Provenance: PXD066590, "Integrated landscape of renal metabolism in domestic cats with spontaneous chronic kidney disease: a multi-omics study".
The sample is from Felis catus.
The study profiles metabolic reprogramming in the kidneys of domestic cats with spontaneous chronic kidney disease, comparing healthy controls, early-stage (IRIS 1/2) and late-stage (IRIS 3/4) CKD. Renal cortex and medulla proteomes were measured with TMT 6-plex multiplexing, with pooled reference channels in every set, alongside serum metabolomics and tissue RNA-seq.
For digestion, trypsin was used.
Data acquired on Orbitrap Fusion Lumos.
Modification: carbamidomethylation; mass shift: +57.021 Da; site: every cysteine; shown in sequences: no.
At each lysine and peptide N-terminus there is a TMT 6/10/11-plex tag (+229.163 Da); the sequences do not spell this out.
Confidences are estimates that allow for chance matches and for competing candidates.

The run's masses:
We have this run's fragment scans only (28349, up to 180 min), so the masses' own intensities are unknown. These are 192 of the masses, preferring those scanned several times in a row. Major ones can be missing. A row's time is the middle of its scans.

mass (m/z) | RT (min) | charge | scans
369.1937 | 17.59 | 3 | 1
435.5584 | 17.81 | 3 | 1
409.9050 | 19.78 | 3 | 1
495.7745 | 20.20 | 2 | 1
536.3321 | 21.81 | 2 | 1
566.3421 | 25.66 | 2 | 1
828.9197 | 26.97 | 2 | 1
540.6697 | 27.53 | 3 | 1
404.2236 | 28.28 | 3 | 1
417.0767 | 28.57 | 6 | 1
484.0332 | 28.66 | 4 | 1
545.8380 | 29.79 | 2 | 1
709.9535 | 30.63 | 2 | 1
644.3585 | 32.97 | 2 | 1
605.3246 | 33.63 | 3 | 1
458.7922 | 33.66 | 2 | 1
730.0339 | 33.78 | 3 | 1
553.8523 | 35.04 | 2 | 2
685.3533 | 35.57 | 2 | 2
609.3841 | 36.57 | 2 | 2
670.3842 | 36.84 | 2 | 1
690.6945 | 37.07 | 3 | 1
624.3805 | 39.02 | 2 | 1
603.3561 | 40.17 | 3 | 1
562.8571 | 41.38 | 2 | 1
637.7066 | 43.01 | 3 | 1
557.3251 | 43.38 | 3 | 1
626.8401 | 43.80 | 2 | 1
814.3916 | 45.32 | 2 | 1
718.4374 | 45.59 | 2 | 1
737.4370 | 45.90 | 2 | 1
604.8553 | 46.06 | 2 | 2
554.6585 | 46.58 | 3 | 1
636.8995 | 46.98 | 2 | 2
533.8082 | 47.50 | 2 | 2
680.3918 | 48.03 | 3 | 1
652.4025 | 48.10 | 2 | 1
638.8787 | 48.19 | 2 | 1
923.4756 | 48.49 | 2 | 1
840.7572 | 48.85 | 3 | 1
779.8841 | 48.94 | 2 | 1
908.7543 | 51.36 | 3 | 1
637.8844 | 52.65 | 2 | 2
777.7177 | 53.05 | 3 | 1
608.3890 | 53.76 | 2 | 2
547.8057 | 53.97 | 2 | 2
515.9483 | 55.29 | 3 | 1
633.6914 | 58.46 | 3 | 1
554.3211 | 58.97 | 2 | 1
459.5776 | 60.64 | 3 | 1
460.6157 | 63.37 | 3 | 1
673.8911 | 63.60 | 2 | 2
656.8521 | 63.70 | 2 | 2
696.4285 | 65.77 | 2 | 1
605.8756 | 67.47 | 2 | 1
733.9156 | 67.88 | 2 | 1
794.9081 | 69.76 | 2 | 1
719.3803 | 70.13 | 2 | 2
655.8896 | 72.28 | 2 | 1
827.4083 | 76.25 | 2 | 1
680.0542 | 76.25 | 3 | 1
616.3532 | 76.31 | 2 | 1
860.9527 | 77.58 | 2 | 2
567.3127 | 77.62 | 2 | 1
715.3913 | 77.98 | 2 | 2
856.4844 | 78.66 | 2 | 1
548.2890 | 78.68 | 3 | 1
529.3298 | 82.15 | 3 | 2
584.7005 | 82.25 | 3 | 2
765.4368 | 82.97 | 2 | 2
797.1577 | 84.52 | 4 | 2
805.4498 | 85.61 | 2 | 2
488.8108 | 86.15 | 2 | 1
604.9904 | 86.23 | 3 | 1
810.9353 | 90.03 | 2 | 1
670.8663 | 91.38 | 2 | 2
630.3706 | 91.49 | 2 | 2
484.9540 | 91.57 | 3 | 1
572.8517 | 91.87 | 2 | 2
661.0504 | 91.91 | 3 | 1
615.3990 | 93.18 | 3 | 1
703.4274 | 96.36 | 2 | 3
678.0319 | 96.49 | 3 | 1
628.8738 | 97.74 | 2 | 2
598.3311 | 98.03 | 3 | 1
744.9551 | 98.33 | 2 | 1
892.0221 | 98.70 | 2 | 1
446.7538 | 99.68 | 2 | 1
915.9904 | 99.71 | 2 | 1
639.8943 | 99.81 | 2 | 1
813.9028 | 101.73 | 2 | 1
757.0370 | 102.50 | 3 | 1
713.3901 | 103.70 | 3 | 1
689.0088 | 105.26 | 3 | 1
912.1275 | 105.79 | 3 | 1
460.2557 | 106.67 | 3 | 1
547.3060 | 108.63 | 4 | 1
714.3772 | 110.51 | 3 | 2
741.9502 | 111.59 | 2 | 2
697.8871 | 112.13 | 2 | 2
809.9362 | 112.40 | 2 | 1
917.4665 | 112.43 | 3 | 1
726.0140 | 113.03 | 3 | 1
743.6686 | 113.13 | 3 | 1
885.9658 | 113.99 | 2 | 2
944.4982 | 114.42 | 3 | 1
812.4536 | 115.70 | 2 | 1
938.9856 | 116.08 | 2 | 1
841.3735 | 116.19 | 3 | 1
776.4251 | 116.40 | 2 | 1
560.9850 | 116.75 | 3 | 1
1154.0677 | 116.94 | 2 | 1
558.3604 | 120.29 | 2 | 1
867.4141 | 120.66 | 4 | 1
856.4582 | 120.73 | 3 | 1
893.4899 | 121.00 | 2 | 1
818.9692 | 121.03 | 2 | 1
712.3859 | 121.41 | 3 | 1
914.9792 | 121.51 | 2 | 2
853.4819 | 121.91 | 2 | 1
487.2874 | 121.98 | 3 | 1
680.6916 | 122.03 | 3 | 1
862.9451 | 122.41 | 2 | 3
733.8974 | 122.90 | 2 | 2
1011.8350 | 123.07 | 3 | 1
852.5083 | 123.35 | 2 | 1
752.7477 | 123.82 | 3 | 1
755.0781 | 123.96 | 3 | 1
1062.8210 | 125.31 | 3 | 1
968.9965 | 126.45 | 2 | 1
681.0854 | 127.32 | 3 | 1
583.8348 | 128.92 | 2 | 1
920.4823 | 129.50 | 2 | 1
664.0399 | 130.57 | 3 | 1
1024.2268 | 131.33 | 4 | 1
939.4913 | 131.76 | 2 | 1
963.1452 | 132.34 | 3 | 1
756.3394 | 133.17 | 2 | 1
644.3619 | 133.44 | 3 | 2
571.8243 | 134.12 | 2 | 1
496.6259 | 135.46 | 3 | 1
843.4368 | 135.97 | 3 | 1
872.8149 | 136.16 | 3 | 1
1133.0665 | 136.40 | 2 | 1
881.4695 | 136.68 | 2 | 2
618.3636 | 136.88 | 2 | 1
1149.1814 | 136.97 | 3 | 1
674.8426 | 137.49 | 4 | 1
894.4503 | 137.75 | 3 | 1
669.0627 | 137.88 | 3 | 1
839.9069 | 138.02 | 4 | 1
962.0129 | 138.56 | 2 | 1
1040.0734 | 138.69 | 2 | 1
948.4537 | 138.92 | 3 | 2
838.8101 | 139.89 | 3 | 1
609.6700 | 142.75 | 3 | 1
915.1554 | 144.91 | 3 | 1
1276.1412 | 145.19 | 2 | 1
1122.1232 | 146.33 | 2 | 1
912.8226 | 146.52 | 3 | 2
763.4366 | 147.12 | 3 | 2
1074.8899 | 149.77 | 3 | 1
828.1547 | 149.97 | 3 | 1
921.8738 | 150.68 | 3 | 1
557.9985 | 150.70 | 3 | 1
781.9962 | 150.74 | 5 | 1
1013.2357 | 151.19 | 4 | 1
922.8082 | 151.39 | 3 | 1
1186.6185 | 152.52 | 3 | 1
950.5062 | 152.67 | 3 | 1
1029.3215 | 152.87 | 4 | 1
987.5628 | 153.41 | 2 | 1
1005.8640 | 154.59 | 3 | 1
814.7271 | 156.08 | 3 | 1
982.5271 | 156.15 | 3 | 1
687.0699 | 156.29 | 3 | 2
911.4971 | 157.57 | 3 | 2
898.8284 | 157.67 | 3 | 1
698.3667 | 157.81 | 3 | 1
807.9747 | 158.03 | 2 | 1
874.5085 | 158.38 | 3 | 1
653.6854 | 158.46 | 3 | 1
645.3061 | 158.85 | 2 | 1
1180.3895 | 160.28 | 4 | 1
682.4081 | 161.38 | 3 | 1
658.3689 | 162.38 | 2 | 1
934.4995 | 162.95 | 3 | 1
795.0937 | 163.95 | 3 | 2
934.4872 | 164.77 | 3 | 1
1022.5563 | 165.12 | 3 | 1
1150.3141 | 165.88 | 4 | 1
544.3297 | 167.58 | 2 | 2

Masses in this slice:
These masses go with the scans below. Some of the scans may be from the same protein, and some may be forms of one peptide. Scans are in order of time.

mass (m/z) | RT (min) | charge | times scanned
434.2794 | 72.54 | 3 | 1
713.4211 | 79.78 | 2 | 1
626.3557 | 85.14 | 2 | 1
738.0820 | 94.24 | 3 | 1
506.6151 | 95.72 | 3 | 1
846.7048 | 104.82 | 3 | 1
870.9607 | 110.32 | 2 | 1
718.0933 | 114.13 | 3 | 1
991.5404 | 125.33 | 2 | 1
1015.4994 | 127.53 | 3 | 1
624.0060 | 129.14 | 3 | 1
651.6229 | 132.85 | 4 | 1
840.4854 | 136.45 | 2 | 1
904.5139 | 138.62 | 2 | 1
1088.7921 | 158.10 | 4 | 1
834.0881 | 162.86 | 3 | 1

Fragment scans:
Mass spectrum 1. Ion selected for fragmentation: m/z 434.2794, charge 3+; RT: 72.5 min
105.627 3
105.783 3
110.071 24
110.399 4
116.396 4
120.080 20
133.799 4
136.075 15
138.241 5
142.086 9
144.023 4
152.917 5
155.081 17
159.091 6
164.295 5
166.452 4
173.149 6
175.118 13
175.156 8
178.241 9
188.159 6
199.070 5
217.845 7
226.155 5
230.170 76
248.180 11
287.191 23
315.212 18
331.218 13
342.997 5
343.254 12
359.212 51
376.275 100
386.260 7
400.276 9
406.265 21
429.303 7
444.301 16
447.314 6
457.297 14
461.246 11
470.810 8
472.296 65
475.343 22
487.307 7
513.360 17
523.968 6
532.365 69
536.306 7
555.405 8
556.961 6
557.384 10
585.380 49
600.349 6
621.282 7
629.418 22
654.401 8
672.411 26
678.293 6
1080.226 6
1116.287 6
Peptide: ELLSPGVK
Match confidence: confident, 99%
Other possibilities: none
Source protein: Ubiquitin carboxyl-terminal hydrolase (USP10, A0ABI7WIR1)
Peak labels: {"y1": 376.28, "y2": 475.34, "y3": 532.37, "y4": 629.42, "y4 2+": 315.21, "b1": 359.21, "b2": 472.30, "b3": 585.38, "b4": 672.41, "y6-H2O 2+": 406.27, "b4-H2O": 654.40, "a1": 331.22, "a2": 444.30, "a3": 557.38, "internal-PG": 155.08, "whole tag": 230.17}

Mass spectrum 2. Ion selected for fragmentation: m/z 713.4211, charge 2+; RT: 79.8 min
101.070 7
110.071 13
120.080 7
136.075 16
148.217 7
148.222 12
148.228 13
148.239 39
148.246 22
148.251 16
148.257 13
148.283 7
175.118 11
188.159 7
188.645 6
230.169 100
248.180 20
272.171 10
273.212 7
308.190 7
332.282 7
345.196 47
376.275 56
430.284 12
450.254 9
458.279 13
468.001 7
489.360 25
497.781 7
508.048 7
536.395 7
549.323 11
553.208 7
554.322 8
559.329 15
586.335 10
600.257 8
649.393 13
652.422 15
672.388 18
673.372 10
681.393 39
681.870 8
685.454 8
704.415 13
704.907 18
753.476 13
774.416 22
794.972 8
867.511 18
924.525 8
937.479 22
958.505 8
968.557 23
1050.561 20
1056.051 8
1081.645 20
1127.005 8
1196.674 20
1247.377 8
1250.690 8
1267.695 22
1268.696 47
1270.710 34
Peptide: DLTNTYLK
Match confidence: confident, 99%
Other possibilities: none
Source protein: Glycylpeptide N-tetradecanoyltransferase (NMT2, A0ABI7XHE7)
Peak labels: {"y1": 376.28, "y2": 489.36, "y3": 652.42, "y4": 753.48, "y5": 867.51, "y6": 968.56, "y7": 1081.65, "b1": 345.20, "b2": 458.28, "b3": 559.33, "b4": 673.37, "b5": 774.42, "b6": 937.48, "b7": 1050.56, "a2": 430.28, "precursor-H2O 2+": 704.42, "precursor-NH3 2+": 704.91, "imm(Y)": 136.08, "whole tag": 230.17}

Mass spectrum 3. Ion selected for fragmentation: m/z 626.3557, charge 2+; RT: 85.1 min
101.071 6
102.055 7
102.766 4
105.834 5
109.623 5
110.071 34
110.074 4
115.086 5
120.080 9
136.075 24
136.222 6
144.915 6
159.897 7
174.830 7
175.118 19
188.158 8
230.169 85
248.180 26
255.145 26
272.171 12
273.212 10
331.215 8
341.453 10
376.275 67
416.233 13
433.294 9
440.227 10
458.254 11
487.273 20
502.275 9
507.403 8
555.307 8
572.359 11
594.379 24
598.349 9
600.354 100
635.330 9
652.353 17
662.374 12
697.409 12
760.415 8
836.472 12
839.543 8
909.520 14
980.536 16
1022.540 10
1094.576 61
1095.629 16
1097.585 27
Peptide: GEALPPWPR
Match confidence: confident, 99%
Other possibilities: none
Source protein: Solute carrier family 25 member 42 (SLC25A42, A0ABI7YX89)
Peak labels: {"y1": 175.12, "y2": 272.17, "y3": 458.25, "y4": 555.31, "y5": 652.35, "y7": 836.47, "b2": 416.23, "b3": 487.27, "b4": 600.35, "b5": 697.41, "b7": 980.54, "y2-NH3": 255.15, "y5-NH3": 635.33, "a4": 572.36, "imm(E)": 102.06, "whole tag": 230.17}

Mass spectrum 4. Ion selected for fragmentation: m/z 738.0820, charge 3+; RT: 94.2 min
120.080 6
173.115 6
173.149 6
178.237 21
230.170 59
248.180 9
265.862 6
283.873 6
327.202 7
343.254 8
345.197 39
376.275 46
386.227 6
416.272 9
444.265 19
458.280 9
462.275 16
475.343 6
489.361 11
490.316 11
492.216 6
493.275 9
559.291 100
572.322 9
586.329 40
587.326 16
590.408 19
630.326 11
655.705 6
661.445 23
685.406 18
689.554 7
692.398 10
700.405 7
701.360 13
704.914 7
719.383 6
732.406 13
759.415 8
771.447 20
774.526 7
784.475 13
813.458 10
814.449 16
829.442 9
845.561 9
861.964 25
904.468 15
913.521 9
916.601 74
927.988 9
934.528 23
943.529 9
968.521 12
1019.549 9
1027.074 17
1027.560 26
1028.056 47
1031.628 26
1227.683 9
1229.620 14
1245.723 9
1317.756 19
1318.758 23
Peptide: DLEIERPLLGQNDNK
Match confidence: confident, 99%
Other possibilities: none
Source protein: N-myc downstream-regulated gene 3 protein (NDRG3, A0ABI8ADY8)
Peak labels: {"y1": 376.28, "y2": 490.32, "y4": 719.38, "y6": 904.47, "y9": 1227.68, "y10 2+": 692.40, "y12 2+": 813.46, "y14 2+": 934.53, "b1": 345.20, "b2": 458.28, "b3": 587.33, "b4": 700.41, "b5": 829.44, "b6 2+": 493.28, "b13 2+": 861.96, "b6-NH3": 968.52, "precursor-NH3 3+": 732.41, "whole tag": 230.17}

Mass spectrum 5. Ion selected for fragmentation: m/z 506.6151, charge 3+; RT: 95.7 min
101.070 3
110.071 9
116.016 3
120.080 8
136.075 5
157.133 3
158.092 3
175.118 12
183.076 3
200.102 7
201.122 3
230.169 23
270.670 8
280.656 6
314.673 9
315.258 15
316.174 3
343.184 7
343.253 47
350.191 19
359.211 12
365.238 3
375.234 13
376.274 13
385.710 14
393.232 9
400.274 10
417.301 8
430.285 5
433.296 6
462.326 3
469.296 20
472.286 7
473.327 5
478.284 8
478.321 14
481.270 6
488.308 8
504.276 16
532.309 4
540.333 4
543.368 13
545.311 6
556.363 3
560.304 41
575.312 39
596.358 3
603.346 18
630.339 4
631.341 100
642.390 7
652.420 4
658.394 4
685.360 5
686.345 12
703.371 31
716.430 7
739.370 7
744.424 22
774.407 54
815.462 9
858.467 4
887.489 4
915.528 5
Peptide: GLCAIAQAESLR
Match confidence: confident, 98%
Other possibilities: none
Source protein: Small ribosomal subunit protein uS3 (RPS3, A0ABI7ZXA7)
Peak labels: {"y1": 175.12, "y3": 375.23, "y4": 504.28, "y5": 575.31, "y6": 703.37, "y7": 774.41, "y8": 887.49, "b2": 400.27, "b3": 560.30, "b4": 631.34, "b5": 744.42, "b6": 815.46, "y1-NH3": 158.09, "y6-H2O": 685.36, "y6-NH3": 686.35, "y6-H2O 2+": 343.18, "a3": 532.31, "a4": 603.35, "a5": 716.43, "internal-AQ": 200.10, "internal-SL": 201.12, "imm(Q)": 101.07, "whole tag": 230.17}

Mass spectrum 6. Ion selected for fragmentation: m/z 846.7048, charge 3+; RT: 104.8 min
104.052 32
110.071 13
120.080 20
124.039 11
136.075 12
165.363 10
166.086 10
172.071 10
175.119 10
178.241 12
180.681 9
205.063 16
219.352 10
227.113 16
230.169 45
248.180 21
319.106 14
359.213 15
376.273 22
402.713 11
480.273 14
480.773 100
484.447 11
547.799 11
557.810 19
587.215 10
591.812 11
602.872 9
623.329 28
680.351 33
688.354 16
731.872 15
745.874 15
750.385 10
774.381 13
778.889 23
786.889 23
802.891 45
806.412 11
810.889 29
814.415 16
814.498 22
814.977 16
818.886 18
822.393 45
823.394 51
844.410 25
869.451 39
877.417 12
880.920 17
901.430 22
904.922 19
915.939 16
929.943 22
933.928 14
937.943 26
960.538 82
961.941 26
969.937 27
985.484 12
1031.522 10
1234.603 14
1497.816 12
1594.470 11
Peptide: none found

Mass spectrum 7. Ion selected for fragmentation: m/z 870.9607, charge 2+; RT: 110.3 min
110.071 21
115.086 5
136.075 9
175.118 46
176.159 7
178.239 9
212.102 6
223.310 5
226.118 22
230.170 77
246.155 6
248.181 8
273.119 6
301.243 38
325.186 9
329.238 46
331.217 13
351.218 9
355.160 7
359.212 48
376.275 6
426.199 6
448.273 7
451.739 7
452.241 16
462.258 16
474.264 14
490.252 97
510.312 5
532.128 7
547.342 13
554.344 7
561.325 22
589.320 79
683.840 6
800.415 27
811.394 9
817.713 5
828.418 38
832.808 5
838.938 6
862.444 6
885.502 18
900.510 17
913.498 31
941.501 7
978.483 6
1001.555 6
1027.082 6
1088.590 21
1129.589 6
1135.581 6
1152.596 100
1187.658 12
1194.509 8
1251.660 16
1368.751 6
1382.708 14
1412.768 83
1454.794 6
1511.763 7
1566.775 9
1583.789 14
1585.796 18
Peptide: EMVPNIPQEALDR
Match confidence: confident, 99%
Other possibilities: none
Source protein: VWFA domain-containing protein (VWA8, A0ABI7Y807)
Peak labels: {"y1": 175.12, "y4": 474.26, "y7": 828.42, "y8": 941.50, "y10": 1152.60, "y11": 1251.66, "y12": 1382.71, "b1": 359.21, "b2": 490.25, "b3": 589.32, "b5": 800.42, "b6": 913.50, "y2-NH3": 273.12, "y7-NH3": 811.39, "a1": 331.22, "a2": 462.26, "a3": 561.33, "a6": 885.50, "precursor-NH3 2+": 862.44, "internal-PN": 212.10, "internal-PQ": 226.12, "internal-PNI": 325.19, "internal-PQE": 355.16, "internal-PQEA": 426.20, "whole tag": 230.17}
Apparently also in the isolation window: VPQVSTPTLVEVSR, charge 2, m/z 871.01; its peaks: b3 554.34, y8 900.51, y9 1001.56, y10 1088.59, y11 1187.66, y13 1412.77

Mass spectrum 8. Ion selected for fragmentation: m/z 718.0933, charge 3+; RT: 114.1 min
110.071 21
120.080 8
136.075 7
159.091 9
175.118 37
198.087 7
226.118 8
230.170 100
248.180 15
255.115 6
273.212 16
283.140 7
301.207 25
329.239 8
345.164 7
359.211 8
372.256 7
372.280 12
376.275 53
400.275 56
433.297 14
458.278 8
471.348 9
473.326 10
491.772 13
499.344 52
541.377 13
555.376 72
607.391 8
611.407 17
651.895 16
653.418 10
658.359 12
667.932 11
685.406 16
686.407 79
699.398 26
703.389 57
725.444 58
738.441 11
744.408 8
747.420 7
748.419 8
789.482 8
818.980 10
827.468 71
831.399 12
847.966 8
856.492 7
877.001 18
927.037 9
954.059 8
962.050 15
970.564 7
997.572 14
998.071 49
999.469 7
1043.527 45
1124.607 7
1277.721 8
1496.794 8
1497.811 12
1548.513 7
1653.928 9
Peptide: AVVPGVKPQDWISAAR
Match confidence: confident, 99%
Other possibilities: none
Source protein: Endoplasmic reticulum membrane protein complex subunit 7 (EMC7, A0ABI7YUI8)
Peak labels: {"y1": 175.12, "y6": 703.39, "y9": 1043.53, "y13": 1653.93, "y13 2+": 827.47, "y14 2+": 877.00, "b1": 301.21, "b2": 400.28, "b3": 499.34, "b5": 653.42, "b7 2+": 555.38, "b9 2+": 667.93, "b10 2+": 725.44, "b14 2+": 954.06, "a1": 273.21, "a2": 372.28, "a3": 471.35, "internal-PQ": 226.12, "internal-PGVK": 611.41, "imm(W)": 159.09, "whole tag": 230.17}

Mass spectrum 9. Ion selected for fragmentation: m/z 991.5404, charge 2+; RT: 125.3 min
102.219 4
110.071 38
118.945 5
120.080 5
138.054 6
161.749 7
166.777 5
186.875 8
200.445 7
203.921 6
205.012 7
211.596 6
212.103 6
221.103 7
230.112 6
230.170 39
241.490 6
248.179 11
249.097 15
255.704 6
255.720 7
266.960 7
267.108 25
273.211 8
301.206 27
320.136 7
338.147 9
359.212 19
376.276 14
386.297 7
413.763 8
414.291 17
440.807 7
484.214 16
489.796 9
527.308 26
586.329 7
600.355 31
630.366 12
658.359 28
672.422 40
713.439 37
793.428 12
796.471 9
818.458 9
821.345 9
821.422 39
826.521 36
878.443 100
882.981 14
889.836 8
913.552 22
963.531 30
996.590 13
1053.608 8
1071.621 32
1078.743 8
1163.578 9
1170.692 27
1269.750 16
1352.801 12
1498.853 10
Peptide: AIGELLSTGVVTQHEAQ
Match confidence: confident, 99%
Other possibilities: none
Source protein: Succinyl-CoA:glutarate-CoA transferase (SUGCT, A0ABI7XEL0)
Peak labels: {"y4": 484.21, "b1": 301.21, "b2": 414.29, "b4": 600.36, "b5": 713.44, "b6": 826.52, "b7": 913.55, "b9": 1071.62, "b10": 1170.69, "b11": 1269.75, "b13": 1498.85, "b14 2+": 818.46, "b15 2+": 882.98, "b8-H2O": 996.59, "b9-H2O": 1053.61, "b12-H2O": 1352.80, "a1": 273.21, "a2": 386.30, "internal-HEA-H2O": 320.14, "internal-HEA": 338.15, "imm(H)": 110.07, "whole tag": 230.17}

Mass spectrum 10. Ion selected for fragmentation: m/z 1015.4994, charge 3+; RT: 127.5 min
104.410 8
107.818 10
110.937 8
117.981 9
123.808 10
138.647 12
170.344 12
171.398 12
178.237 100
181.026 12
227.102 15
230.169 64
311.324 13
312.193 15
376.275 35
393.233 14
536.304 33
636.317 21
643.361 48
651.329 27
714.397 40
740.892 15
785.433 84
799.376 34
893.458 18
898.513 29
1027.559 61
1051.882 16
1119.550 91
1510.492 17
Peptide: NLADAAIEINADNNQEPELEDCK
Match confidence: fairly confident, 90%
Other possibilities: none
Source protein: VWFA domain-containing protein (VWA8, A0ABI7Y807)
Peak labels: {"y1": 376.28, "y2": 536.30, "y3": 651.33, "y5": 893.46, "y7": 1119.55, "b4": 643.36, "b5": 714.40, "b6": 785.43, "b7": 898.51, "b8": 1027.56, "internal-EP": 227.10, "whole tag": 230.17}

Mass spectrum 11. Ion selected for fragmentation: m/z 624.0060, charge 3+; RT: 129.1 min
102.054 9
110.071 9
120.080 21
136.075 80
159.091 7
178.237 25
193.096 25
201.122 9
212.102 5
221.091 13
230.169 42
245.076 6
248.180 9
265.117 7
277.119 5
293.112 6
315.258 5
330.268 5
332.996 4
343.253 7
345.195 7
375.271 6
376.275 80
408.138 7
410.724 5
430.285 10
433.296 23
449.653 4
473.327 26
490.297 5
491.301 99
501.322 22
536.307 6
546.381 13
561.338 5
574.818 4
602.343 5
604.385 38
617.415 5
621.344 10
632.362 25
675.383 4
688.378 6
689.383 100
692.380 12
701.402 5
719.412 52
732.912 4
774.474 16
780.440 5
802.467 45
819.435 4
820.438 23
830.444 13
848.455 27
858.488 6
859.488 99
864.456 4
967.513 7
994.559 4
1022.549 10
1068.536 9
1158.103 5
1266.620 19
Peptide: LSAMGLGYEDIDK
Match confidence: confident, 99%
Other possibilities: none
Source protein: Succinyl-CoA:glutarate-CoA transferase (SUGCT, A0ABI7XEL0)
Peak labels: {"y1": 376.28, "y2": 491.30, "y3": 604.39, "y4": 719.41, "y5": 848.46, "y7": 1068.54, "b1": 343.25, "b2": 430.29, "b3": 501.32, "b4": 632.36, "b5": 689.38, "b6": 802.47, "b7": 859.49, "b8": 1022.55, "b10": 1266.62, "y4-H2O": 701.40, "y5-H2O": 830.44, "a1": 315.26, "a3": 473.33, "a6": 774.47, "a8": 994.56, "internal-GY-CO": 193.10, "internal-GY": 221.09, "internal-ED": 245.08, "internal-YE-CO": 265.12, "internal-YE": 293.11, "internal-YED": 408.14, "imm(E)": 102.05, "imm(Y)": 136.08, "whole tag": 230.17}

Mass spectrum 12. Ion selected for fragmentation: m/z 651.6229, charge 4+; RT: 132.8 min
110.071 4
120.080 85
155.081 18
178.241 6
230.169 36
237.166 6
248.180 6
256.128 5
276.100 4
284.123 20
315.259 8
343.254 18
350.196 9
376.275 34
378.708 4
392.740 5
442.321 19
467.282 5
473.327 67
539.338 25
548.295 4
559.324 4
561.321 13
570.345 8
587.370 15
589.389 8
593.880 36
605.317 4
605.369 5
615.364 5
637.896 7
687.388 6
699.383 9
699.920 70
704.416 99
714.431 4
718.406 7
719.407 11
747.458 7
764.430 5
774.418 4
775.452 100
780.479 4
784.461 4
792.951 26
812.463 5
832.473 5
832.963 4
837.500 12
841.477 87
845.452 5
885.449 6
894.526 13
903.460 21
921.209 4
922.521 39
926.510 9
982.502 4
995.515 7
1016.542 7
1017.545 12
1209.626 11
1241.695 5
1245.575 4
Peptide: IVFDAFPGEPDKELNPK
Match confidence: confident, 99%
Other possibilities: none
Source protein: tRNA-binding domain-containing protein (AIMP1, A0ABI7ZJ97)
Peak labels: {"y1": 376.28, "y2": 473.33, "y2 2+": 237.17, "y3": 587.37, "y6 2+": 593.88, "y8 2+": 699.92, "y10 2+": 792.95, "y11 2+": 841.48, "y11 3+": 561.32, "b1": 343.25, "b2": 442.32, "b3": 589.39, "b4": 704.42, "b5": 775.45, "b6": 922.52, "y3-NH3": 570.35, "y5-NH3": 812.46, "y11-H2O 2+": 832.47, "y11-NH3 2+": 832.96, "a1": 315.26, "a5": 747.46, "a6": 894.53, "internal-PG": 155.08, "internal-PGE": 284.12, "internal-EPDK": 699.38, "internal-KELN": 714.43, "internal-PDKELN": 926.51, "imm(F)": 120.08, "whole tag": 230.17}

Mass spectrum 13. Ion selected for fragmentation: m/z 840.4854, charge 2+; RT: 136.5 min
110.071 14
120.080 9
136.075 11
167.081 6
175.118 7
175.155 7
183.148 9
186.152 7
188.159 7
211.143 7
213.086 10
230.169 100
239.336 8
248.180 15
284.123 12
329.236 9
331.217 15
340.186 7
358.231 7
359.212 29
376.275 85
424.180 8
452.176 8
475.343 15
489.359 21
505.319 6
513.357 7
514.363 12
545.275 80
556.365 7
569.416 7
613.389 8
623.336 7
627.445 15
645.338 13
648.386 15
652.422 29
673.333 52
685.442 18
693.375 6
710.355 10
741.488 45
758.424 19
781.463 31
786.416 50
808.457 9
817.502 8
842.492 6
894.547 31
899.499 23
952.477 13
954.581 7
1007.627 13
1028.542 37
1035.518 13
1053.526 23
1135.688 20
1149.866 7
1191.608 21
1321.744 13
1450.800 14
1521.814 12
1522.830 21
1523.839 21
Peptide: EADQIIEYLK
Match confidence: confident, 99%
Other possibilities: none
Source protein: tRNA-binding domain-containing protein (AIMP1, A0ABI7ZJ97)
Peak labels: {"y1": 376.28, "y2": 489.36, "y3": 652.42, "y4": 781.46, "y5": 894.55, "y6": 1007.63, "y7": 1135.69, "y9": 1321.74, "b1": 359.21, "b3": 545.28, "b4": 673.33, "b5": 786.42, "b6": 899.50, "b7": 1028.54, "b8": 1191.61, "a1": 331.22, "a4": 645.34, "a5": 758.42, "imm(Y)": 136.08, "whole tag": 230.17}

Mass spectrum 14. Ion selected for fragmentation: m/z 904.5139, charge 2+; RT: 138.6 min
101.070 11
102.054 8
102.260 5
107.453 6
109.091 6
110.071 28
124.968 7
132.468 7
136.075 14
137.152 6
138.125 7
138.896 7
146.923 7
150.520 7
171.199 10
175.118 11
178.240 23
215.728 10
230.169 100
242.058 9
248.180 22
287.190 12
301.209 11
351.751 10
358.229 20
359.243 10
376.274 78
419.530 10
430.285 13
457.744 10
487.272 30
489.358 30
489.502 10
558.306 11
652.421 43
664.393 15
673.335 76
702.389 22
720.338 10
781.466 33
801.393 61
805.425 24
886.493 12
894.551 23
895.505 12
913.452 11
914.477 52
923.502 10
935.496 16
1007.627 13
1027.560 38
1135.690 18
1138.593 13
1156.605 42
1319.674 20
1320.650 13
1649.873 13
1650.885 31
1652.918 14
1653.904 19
Relative to scan 13, the neutral mass is about 128.06 Da heavier. Shared peaks include that scan's y1, y2, y3, y4, y5, y6 and y7. Shifted by that mass: that scan's b1 to 487.27 (b3 here), b3 to 673.34 (b5 here), b4 to 801.39 (b6 here), b5 to 914.48 (b7 here), b6 to 1027.56 (b8 here).
Peptide: GAEADQIIEYLK
Match confidence: confident, 99%
Other possibilities: none
Source protein: tRNA-binding domain-containing protein (AIMP1, A0ABI7ZJ97)
Peak labels: {"y1": 376.27, "y2": 489.36, "y3": 652.42, "y4": 781.47, "y5": 894.55, "y6": 1007.63, "y7": 1135.69, "b1": 287.19, "b2": 358.23, "b3": 487.27, "b4": 558.31, "b5": 673.34, "b6": 801.39, "b7": 914.48, "b8": 1027.56, "b9": 1156.61, "b10": 1319.67, "b9-H2O": 1138.59, "precursor-H2O 2+": 895.51, "imm(Q)": 101.07, "imm(E)": 102.05, "imm(Y)": 136.08, "whole tag": 230.17}

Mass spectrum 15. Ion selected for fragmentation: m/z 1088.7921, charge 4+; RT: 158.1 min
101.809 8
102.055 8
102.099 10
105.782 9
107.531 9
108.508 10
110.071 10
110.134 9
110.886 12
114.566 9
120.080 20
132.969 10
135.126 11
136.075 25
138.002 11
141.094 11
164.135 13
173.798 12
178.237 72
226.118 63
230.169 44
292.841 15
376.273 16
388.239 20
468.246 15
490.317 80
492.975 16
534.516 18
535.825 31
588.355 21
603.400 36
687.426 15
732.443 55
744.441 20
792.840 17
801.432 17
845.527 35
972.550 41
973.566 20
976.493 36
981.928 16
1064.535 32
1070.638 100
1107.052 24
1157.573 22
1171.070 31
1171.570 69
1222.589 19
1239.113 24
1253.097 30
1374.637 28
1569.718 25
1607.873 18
Peptide: GTISVGIDATDLFDRYEEEYEDVSGSGFPQIEINK
Match confidence: fairly confident, 90%
Other possibilities: none
Source protein: J domain-containing protein (DNAJC11, A0ABI8A345)
Peak labels: {"y1": 376.27, "y2": 490.32, "y3": 603.40, "y4": 732.44, "y5": 845.53, "y7": 1070.64, "y7 2+": 535.83, "y30 3+": 1222.59, "b2": 388.24, "b4": 588.36, "b5": 687.43, "b6": 744.44, "b8": 972.55, "b19 2+": 1171.07, "b22 2+": 1374.64, "internal-PQ": 226.12, "internal-PQIE": 468.25, "imm(E)": 102.06, "imm(F)": 120.08, "imm(Y)": 136.08, "whole tag": 230.17, "b19 2+ isotope": 1171.57}

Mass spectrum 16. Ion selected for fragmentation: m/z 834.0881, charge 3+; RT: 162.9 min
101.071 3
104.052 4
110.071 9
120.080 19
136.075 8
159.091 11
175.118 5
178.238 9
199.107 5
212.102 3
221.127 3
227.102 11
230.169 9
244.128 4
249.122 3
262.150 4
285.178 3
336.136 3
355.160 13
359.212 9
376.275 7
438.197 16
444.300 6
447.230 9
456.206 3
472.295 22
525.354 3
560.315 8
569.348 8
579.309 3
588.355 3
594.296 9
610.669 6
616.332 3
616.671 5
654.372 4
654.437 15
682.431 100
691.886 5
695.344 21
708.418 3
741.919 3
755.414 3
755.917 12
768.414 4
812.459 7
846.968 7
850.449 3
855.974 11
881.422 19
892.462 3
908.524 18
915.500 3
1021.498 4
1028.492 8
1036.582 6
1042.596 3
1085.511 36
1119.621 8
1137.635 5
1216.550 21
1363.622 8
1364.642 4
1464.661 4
Peptide: ELPLPEQTFMGFWTFGQSR
Match confidence: confident, 99%
Other possibilities: none
Source protein: VWFA domain-containing protein (VWA8, A0ABI7Y807)
Peak labels: {"y1": 175.12, "y2": 262.15, "y4": 447.23, "y5": 594.30, "y6": 695.34, "y7": 881.42, "y8": 1028.49, "y9": 1085.51, "y10": 1216.55, "y11": 1363.62, "y12": 1464.66, "b1": 359.21, "b2": 472.30, "b3": 569.35, "b4": 682.43, "b6": 908.52, "b7": 1036.58, "b8": 1137.64, "b8-H2O": 1119.62, "a2": 444.30, "a4": 654.44, "internal-PE-CO": 199.11, "internal-TF-CO": 221.13, "internal-PE": 227.10, "internal-TF": 249.12, "internal-FMG": 336.14, "internal-PEQ": 355.16, "internal-PEQT": 456.21, "imm(Q)": 101.07, "imm(M)": 104.05, "imm(F)": 120.08, "imm(W)": 159.09, "whole tag": 230.17}

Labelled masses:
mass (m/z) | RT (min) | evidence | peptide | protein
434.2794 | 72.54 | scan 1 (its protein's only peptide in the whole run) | ELLSPGVK | USP10 (rests on one peptide)
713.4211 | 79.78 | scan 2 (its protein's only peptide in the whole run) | DLTNTYLK | NMT2 (rests on one peptide)
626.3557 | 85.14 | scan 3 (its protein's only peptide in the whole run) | GEALPPWPR | SLC25A42 (rests on one peptide)
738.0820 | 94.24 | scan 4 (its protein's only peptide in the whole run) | DLEIERPLLGQNDNK | NDRG3 (rests on one peptide)
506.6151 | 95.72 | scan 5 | GLCAIAQAESLR | RPS3
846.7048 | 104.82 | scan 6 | unknown | -
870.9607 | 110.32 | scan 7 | EMVPNIPQEALDR | VWA8
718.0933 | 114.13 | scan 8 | AVVPGVKPQDWISAAR | EMC7
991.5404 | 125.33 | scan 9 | AIGELLSTGVVTQHEAQ | SUGCT
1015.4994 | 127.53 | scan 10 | NLADAAIEINADNNQEPELEDCK | VWA8
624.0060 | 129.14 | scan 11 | LSAMGLGYEDIDK | SUGCT
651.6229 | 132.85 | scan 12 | IVFDAFPGEPDKELNPK | AIMP1
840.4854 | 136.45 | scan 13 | EADQIIEYLK | AIMP1
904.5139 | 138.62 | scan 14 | GAEADQIIEYLK | AIMP1
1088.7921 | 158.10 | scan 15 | GTISVGIDATDLFDRYEEEYEDVSGSGFPQIEINK | DNAJC11
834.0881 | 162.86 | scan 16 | ELPLPEQTFMGFWTFGQSR | VWA8

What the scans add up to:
- Scans 7, 10 and 16: 3 peptides of VWFA domain-containing protein (VWA8, A0ABI7Y807). These scans cover residues 622-634, 701-723 and 1039-1057 of its 1906 residues.
- Scans 9 and 11: 2 peptides of Succinyl-CoA:glutarate-CoA transferase (SUGCT, A0ABI7XEL0). These scans cover residues 138-150 and 422-438 of its 438 residues.
- Scans 12, 13 and 14: 3 peptides of tRNA-binding domain-containing protein (AIMP1, A0ABI7ZJ97). These scans cover residues 24-35 and 257-273 of its 318 residues.